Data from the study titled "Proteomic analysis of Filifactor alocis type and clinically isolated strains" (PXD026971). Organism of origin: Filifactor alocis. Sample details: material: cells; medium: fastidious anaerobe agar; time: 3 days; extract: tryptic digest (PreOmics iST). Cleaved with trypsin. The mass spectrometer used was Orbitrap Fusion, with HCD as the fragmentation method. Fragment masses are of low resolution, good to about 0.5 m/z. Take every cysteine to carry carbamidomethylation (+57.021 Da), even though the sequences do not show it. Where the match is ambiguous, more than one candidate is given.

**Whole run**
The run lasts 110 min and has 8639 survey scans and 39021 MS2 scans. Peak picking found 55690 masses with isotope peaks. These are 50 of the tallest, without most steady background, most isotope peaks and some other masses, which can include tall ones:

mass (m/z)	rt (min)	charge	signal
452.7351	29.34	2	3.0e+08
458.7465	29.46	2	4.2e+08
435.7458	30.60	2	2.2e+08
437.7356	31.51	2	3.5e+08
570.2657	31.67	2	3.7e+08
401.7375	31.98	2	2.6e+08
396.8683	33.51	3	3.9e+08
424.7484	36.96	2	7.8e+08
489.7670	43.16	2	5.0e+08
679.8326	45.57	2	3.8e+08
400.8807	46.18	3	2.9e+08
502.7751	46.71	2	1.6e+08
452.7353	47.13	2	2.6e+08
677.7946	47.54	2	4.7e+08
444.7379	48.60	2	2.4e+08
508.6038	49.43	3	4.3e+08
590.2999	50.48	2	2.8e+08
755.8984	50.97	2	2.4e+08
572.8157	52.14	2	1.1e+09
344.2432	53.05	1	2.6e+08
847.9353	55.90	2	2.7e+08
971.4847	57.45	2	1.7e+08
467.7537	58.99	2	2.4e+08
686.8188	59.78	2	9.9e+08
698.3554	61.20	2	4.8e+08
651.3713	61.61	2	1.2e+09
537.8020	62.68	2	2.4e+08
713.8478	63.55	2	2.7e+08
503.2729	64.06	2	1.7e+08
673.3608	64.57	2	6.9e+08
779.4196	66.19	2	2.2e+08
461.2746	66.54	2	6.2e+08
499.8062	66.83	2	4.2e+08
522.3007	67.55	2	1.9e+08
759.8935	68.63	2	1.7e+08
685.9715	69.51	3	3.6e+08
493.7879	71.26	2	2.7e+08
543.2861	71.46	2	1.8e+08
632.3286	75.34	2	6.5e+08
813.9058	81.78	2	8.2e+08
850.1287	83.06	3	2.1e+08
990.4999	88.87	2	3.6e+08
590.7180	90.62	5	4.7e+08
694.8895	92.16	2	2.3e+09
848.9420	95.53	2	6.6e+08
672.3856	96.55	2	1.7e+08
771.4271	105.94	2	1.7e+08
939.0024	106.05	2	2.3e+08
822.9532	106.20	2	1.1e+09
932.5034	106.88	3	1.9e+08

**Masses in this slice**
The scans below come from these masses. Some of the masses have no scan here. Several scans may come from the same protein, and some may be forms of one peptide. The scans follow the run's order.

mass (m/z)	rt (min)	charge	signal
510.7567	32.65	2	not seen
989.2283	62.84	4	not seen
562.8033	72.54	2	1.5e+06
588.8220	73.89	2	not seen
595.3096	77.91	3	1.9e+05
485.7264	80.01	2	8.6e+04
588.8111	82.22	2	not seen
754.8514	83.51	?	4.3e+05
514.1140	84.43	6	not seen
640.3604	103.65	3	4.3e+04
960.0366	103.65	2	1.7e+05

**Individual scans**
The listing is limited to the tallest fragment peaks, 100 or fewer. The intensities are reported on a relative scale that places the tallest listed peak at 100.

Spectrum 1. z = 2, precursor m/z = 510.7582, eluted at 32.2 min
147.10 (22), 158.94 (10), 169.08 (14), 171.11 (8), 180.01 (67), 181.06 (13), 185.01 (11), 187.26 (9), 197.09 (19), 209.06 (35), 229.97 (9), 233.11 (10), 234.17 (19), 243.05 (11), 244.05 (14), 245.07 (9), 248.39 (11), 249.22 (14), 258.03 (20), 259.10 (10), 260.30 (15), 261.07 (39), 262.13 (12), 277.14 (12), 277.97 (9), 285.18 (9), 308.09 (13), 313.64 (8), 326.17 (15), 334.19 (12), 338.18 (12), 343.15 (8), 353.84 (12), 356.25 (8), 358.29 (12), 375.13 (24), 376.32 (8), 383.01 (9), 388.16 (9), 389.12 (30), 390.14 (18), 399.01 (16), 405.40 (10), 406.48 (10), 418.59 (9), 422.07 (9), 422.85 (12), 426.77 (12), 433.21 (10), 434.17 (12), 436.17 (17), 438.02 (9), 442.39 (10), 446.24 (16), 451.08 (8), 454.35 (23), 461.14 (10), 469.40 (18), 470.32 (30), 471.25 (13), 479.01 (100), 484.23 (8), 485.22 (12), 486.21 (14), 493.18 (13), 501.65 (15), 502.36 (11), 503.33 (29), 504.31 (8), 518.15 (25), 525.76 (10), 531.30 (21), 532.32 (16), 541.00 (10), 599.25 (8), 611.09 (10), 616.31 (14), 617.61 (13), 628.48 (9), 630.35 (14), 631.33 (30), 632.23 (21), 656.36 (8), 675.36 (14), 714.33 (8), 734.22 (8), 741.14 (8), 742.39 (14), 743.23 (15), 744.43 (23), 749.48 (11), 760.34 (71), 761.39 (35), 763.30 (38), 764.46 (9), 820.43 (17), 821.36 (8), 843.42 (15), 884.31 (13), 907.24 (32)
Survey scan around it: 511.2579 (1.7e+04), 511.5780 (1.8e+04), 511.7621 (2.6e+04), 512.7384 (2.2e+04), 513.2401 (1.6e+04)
Peak annotations: y1 at 147.10 | y2 at 261.07 | y3 at 375.13 | y5 at 616.31 | y6 at 763.30 | b3 at 258.03 | b5 at 518.15 | b7 at 760.34 | y2-H2O at 243.05 | y2-NH3 at 244.05 | y4-NH3 at 486.21 | y5-NH3 at 599.25 | b7-NH3 at 743.23 | a3 at 229.97 | p-H2O^2+ at 501.65 | y3 isotope at 376.32 | b7 isotope at 761.39 | y6 isotope at 764.46
Peptide call: AGEFLQNNK
Posterior probability: 95%
Runners-up: -
Source protein: Flavoprotein family protein (HMPREF0389_00379, D6GS23)

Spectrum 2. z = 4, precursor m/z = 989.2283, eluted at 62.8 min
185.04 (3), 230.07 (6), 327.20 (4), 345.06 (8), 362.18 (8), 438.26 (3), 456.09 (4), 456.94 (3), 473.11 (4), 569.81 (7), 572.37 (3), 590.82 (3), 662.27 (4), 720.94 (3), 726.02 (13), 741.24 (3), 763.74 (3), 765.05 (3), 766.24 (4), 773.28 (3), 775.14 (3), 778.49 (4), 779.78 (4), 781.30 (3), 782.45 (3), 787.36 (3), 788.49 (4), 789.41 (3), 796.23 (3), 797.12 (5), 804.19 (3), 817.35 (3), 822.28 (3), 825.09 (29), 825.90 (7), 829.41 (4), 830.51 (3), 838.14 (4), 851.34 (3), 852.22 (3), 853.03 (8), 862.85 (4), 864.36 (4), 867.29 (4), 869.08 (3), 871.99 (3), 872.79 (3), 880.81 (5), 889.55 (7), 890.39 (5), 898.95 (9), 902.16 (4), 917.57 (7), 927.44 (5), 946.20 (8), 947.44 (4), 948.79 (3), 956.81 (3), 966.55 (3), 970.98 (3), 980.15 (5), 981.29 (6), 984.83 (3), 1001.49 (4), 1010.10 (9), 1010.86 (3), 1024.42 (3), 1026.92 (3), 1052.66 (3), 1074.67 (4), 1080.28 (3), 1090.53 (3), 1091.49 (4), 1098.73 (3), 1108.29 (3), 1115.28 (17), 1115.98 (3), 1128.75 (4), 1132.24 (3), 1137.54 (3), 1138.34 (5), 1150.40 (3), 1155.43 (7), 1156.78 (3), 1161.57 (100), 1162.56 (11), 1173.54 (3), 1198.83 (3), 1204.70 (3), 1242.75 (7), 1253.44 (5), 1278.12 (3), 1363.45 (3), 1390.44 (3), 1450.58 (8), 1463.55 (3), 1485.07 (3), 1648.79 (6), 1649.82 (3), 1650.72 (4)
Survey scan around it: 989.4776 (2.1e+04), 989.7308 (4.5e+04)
Peak annotations: -
Peptide call: no peptide assigned

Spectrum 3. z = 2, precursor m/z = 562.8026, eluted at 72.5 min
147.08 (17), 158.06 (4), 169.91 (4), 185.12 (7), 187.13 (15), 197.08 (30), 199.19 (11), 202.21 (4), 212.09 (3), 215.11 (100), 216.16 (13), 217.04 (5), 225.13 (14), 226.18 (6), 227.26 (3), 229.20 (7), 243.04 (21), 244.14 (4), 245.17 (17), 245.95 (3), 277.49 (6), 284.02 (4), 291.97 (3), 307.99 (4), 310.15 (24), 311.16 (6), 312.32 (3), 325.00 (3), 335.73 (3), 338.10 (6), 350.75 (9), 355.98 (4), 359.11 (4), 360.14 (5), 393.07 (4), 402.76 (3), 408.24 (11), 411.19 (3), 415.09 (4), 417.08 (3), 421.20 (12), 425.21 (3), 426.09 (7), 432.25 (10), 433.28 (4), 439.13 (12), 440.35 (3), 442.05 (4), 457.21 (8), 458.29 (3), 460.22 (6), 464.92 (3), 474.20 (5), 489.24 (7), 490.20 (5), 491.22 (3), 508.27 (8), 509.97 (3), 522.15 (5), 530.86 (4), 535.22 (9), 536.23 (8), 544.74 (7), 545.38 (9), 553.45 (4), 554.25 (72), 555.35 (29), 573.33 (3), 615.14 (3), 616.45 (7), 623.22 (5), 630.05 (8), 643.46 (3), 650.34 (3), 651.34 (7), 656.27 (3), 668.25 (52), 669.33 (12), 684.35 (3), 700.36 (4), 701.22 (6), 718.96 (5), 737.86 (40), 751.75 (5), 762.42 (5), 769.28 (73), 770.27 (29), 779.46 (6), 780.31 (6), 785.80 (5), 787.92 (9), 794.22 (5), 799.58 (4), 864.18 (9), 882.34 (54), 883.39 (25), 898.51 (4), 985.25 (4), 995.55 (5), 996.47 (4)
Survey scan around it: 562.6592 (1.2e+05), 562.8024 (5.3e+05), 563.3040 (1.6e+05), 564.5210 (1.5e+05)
Peak annotations: y1 at 147.08 | y2 at 310.15 | y4 at 554.25 | y5 at 668.25 | y6 at 769.28 | y7 at 882.34 | y8 at 995.55 | b2 at 243.04 | b2-H2O at 225.13 | b3-H2O at 338.10 | a2 at 215.11 | b4-H2O or y3-H2O at 439.13 | b4 or y3 at 457.21 | y4 isotope at 555.35 | y5 isotope at 669.33 | y6 isotope at 770.27 | y7 isotope at 883.39
Peptide call: ELLTNPFYK
Posterior probability: 99%
Runners-up: -
Source protein: Metallo-beta-lactamase domain protein (HMPREF0389_00467, D6GSB0)

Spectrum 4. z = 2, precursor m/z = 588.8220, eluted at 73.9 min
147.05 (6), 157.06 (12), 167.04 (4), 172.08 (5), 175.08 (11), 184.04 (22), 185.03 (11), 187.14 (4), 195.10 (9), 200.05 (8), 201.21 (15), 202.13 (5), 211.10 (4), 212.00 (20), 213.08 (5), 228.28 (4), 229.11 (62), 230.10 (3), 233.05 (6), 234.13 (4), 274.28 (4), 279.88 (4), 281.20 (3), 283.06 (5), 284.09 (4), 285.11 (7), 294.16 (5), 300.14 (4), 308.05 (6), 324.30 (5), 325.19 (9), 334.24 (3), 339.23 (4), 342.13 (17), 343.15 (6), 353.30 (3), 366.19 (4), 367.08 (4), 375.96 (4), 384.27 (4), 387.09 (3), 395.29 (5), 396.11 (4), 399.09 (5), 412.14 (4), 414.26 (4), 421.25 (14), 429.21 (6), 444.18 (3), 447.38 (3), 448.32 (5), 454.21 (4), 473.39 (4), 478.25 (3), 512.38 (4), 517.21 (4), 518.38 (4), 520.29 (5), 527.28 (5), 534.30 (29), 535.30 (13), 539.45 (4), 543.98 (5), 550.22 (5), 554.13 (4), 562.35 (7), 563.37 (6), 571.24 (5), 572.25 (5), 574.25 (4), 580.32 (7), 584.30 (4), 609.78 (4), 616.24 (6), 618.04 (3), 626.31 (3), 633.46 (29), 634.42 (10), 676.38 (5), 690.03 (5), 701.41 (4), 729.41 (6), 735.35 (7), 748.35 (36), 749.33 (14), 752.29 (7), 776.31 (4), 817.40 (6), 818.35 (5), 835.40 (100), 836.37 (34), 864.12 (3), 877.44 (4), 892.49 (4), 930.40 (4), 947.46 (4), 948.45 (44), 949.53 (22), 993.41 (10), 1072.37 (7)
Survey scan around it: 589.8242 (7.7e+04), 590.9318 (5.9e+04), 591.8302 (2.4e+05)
Peak annotations: y1 at 175.08 | y2 at 274.28 | y3 at 421.25 | y4 at 534.30 | y5 at 633.46 | y6 at 748.35 | y7 at 835.40 | y8 at 948.45 | b2 at 229.11 | b3 at 342.13 | b4 at 429.21 | y1-H2O at 157.06 | y7-H2O at 817.40 | b2-H2O at 211.10 | b2-NH3 at 212.00 | b3-NH3 at 325.19 | b4-NH3 at 412.14 | b6-NH3 at 626.31 | a2 at 201.21 | y4 isotope at 535.30 | y5 isotope at 634.42 | y6 isotope at 749.33 | y7 isotope at 836.37 | y8 isotope at 949.53
Peptide call: NNLSDVIFVR
Posterior probability: 99%
Runners-up: -
Source protein: SAM-dependent methyltransferase (HMPREF0389_00521, D6GSG3)

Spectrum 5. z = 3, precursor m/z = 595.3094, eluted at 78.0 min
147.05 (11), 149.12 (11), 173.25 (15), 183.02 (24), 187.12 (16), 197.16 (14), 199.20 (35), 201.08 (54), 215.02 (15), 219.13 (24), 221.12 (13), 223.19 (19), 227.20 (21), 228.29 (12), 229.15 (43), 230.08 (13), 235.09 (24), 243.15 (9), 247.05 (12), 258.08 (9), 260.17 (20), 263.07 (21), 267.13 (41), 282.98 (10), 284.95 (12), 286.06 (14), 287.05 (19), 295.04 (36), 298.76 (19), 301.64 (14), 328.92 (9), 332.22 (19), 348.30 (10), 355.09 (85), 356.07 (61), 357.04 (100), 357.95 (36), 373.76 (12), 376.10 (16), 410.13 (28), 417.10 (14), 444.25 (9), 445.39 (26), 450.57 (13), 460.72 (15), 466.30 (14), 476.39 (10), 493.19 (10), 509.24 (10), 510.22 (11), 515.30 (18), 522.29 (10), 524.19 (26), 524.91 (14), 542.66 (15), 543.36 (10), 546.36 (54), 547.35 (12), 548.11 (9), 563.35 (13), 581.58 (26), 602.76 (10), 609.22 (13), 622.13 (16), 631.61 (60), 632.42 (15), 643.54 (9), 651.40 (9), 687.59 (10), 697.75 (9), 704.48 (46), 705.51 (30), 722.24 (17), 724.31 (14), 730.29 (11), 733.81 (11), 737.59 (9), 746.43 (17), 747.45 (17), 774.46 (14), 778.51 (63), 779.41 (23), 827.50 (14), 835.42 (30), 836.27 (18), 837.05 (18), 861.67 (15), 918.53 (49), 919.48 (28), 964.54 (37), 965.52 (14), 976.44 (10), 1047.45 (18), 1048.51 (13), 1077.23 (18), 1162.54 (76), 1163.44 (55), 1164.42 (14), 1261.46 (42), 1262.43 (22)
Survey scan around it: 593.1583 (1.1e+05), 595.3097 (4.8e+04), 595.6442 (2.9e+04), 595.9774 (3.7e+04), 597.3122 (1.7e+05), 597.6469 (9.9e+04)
Peak annotations: y1 at 147.05 | y3 at 332.22 | y4 at 445.39 | y4^2+ at 223.19 | y5 at 546.36 | y7 at 746.43 | y7^2+ at 373.76 | y9 at 918.53 | y10^2+ at 524.19 | y11 at 1162.54 | y12^2+ at 631.61 | y14^2+ at 778.51 | b2 at 229.15 | b3 at 376.10 | b10^2+ at 563.35 | a2 at 201.08 | y5 isotope at 547.35 | y9 isotope at 919.48 | y11 isotope at 1163.44
Peptide call: IDFFVDEGDSITLGKK
Posterior probability: 99%
Runners-up: -
Source protein: Metallo-beta-lactamase domain protein (HMPREF0389_00467, D6GSB0)

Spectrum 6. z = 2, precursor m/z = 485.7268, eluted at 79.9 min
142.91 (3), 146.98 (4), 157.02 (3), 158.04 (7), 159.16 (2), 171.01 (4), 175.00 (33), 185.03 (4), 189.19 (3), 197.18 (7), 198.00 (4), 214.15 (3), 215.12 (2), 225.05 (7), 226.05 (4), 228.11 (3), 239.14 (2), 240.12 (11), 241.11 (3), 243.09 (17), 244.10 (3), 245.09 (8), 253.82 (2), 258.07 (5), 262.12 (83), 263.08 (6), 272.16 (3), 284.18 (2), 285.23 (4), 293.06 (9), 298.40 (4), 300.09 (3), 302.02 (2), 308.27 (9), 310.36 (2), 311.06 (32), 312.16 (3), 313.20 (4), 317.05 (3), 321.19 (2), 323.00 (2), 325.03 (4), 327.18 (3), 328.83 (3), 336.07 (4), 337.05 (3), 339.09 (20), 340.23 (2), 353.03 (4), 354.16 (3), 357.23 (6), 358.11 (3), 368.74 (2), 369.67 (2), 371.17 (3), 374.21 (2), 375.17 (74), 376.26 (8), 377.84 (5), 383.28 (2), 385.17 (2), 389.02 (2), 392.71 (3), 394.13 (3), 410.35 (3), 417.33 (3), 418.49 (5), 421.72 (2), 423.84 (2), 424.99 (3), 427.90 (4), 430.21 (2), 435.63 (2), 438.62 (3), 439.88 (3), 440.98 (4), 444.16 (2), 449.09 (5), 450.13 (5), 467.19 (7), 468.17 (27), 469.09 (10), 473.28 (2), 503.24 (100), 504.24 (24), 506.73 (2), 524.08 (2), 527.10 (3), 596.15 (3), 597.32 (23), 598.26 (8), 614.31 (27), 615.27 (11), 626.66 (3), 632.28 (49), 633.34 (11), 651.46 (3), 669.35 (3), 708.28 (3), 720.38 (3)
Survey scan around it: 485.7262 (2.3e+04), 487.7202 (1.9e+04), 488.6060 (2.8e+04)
Peak annotations: -
Peptide call: unidentified

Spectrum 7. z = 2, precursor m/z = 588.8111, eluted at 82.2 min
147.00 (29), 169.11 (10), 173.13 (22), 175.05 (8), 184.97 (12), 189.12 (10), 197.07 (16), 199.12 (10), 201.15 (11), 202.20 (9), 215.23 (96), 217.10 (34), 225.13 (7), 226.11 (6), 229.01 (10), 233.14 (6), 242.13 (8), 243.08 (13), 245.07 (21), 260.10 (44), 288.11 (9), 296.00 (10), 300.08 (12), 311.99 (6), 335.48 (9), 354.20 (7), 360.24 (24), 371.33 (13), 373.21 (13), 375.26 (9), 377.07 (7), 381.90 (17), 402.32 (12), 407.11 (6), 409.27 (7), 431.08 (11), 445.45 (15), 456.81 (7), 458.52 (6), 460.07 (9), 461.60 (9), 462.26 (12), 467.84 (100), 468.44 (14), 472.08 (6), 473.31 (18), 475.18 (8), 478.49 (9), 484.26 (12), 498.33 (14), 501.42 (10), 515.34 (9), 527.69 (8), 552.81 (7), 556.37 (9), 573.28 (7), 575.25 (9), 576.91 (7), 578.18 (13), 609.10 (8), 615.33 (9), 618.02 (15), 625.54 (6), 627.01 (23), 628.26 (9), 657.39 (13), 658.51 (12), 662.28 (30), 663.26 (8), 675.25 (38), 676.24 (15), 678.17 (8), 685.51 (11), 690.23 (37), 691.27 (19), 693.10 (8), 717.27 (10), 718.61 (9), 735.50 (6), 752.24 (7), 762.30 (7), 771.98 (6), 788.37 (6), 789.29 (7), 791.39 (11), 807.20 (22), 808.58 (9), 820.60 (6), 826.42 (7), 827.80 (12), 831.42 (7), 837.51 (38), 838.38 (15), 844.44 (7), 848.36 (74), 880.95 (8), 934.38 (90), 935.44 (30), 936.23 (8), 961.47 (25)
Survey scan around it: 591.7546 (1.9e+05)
Peak annotations: y1 at 147.00 | y2 at 260.10 | y3 at 375.26 | y4 at 462.26 | y5 at 575.25 | y5^2+ at 288.11 | y6 at 690.23 | y7 at 837.51 | y8 at 934.38 | y8^2+ at 467.84 | b2 at 243.08 | y2-H2O at 242.13 | b2-H2O at 225.13 | a2 at 215.23 | y6 isotope at 691.27 | y7 isotope at 838.38 | y8 isotope at 935.44
Peptide call: EIPFDISDIK
Posterior probability: 99%
Runners-up: -
Source protein: Amidohydrolase (HMPREF0389_00041, D6GR37)

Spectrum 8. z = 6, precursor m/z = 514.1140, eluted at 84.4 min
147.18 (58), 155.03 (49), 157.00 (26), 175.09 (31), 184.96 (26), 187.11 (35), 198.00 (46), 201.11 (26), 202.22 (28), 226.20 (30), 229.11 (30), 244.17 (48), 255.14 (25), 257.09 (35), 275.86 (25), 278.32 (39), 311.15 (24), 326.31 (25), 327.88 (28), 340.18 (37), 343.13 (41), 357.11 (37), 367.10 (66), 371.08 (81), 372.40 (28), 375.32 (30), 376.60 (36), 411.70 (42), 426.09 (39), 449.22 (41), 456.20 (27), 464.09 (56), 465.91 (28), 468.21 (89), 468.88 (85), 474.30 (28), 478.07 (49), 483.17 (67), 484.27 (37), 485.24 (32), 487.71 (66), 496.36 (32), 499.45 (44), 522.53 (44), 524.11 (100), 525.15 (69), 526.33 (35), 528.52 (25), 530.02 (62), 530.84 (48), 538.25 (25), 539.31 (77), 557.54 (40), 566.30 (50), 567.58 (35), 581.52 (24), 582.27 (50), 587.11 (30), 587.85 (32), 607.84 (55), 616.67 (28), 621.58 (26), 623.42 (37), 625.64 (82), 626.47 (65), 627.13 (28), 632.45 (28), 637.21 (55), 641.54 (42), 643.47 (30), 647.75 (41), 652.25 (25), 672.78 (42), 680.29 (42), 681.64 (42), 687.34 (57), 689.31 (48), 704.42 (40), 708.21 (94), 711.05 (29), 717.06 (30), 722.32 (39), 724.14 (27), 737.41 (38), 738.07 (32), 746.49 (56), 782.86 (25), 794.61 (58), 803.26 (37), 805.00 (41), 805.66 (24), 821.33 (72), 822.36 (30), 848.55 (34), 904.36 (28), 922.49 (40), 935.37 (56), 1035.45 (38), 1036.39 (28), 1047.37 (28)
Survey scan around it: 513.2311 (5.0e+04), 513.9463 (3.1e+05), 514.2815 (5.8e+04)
Peak annotations: -
Peptide call: unidentified

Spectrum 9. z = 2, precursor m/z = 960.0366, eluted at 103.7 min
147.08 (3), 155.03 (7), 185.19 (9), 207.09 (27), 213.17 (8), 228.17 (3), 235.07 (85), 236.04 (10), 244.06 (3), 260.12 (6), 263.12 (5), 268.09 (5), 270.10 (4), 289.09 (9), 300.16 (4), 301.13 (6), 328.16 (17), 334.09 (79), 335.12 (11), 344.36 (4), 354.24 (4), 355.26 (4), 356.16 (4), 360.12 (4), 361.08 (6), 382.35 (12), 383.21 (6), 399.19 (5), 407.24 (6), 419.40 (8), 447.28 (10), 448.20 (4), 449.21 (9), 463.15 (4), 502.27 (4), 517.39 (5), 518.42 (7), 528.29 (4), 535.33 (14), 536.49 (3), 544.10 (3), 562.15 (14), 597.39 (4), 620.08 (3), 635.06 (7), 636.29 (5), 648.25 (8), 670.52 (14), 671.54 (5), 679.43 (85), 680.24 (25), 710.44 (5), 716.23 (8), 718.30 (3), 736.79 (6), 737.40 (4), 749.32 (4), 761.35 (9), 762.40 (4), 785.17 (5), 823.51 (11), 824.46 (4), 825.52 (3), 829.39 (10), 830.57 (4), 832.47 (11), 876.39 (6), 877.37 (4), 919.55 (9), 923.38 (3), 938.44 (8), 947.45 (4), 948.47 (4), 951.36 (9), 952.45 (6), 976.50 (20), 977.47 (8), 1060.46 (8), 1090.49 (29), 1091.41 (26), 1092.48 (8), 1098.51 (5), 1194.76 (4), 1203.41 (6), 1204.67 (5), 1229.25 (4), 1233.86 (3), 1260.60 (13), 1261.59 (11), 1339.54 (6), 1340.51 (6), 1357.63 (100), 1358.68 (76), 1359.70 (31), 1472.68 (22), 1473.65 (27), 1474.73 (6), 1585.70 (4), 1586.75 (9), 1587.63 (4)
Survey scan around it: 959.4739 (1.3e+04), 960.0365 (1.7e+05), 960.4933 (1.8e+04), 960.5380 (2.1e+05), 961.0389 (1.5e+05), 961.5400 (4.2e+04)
Peak annotations: y1 at 147.08 | y2 at 260.12 | y3 at 407.24 | y4 at 535.33 | y5 at 648.25 | y6 at 761.35 | y7 at 832.47 | y8 at 919.55 | y9 at 976.50 | y10 at 1090.49 | y12 at 1260.60 | y13 at 1357.63 | y13^2+ at 679.43 | y14 at 1472.68 | y14^2+ at 736.79 | y15 at 1585.70 | b2 at 235.07 | b3 at 334.09 | b4 at 447.28 | b5 at 562.15 | b7 at 716.23 | b8 at 829.39 | y13-H2O^2+ at 670.52 | b5-H2O at 544.10 | a2 at 207.09 | y4 isotope at 536.49 | y6 isotope at 762.40 | b8 isotope at 830.57 | y9 isotope at 977.47 | y12 isotope at 1261.59 | y13 isotope at 1358.68
Peptide call: AYVIDPGLNGSALIQFLK
Posterior probability: 99%
Runners-up: -
Source protein: Metallo-beta-lactamase domain protein (HMPREF0389_00467, D6GSB0)

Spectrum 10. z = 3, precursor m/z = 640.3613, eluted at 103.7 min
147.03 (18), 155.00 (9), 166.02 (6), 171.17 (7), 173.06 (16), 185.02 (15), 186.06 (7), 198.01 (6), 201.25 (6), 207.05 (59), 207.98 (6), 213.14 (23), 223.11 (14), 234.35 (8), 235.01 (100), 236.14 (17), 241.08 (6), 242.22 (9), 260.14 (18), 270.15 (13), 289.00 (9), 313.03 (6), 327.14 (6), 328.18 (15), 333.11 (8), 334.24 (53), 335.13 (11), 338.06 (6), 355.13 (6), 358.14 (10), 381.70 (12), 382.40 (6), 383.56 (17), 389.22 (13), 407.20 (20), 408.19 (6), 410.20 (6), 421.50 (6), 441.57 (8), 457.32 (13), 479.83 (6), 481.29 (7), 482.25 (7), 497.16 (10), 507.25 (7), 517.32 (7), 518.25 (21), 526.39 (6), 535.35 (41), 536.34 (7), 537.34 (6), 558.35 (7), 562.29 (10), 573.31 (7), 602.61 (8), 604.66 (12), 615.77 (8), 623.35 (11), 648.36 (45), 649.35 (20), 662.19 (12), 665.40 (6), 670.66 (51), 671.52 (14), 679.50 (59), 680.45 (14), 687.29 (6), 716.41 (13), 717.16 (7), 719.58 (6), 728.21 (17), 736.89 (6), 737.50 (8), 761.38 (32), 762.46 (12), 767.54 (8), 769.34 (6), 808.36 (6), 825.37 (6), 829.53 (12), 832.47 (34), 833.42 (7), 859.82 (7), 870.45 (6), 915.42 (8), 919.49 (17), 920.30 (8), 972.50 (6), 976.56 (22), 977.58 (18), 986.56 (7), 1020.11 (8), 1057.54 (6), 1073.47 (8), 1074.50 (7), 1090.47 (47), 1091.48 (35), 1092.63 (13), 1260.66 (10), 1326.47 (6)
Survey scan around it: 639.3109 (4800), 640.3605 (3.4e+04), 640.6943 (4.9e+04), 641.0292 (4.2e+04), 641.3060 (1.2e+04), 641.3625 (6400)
Same neutral mass as scan 9, in a different charge state and at about the same time. Shared peaks include scan 9's y6, y7, y8, y9, y10, y12, y13^2+ and y14^2+.
Peak annotations: y1 at 147.03 | y2 at 260.14 | y3 at 407.20 | y4 at 535.35 | y5 at 648.36 | y6 at 761.38 | y7 at 832.47 | y8 at 919.49 | y9 at 976.56 | y10 at 1090.47 | y12 at 1260.66 | y13^2+ at 679.50 | y14^2+ at 736.89 | b2 at 235.01 | b3 at 334.24 | b5 at 562.29 | b7 at 716.41 | b8 at 829.53 | y2-H2O at 242.22 | y3-H2O at 389.22 | y4-H2O at 517.32 | y4-NH3 at 518.25 | a2 at 207.05 | y17-H2O^2+ or a9 at 915.42 | y3 isotope at 408.19 | y4 isotope at 536.34 | y5 isotope at 649.35 | y6 isotope at 762.46 | y7 isotope at 833.42 | y8 isotope at 920.30 | y10 isotope at 1091.48
Peptide call: AYVIDPGLNGSALIQFLK
Posterior probability: 99%
Runners-up: -
Source protein: Metallo-beta-lactamase domain protein (HMPREF0389_00467, D6GSB0)

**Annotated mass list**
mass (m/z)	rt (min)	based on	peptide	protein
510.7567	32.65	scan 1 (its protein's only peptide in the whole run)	AGEFLQNNK	Flavoprotein family protein (D6GS23) (rests on one peptide)
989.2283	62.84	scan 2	unknown	-
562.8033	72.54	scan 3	ELLTNPFYK	Metallo-beta-lactamase domain protein (D6GSB0)
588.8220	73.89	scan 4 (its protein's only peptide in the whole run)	NNLSDVIFVR	SAM-dependent methyltransferase (D6GSG3) (rests on one peptide)
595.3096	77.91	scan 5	IDFFVDEGDSITLGKK	Metallo-beta-lactamase domain protein (D6GSB0)
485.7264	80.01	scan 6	unknown	-
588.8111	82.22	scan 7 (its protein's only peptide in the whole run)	EIPFDISDIK	Amidohydrolase (D6GR37) (rests on one peptide)
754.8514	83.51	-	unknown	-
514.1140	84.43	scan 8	unknown	-
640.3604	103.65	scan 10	AYVIDPGLNGSALIQFLK	Metallo-beta-lactamase domain protein (D6GSB0)
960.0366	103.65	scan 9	AYVIDPGLNGSALIQFLK	Metallo-beta-lactamase domain protein (D6GSB0)

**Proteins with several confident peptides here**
- Scans 3, 5, 9 and 10: 3 peptides of Metallo-beta-lactamase domain protein (HMPREF0389_00467, D6GSB0). These scans cover residues 26-43, 106-121 and 197-205 of its 208 residues.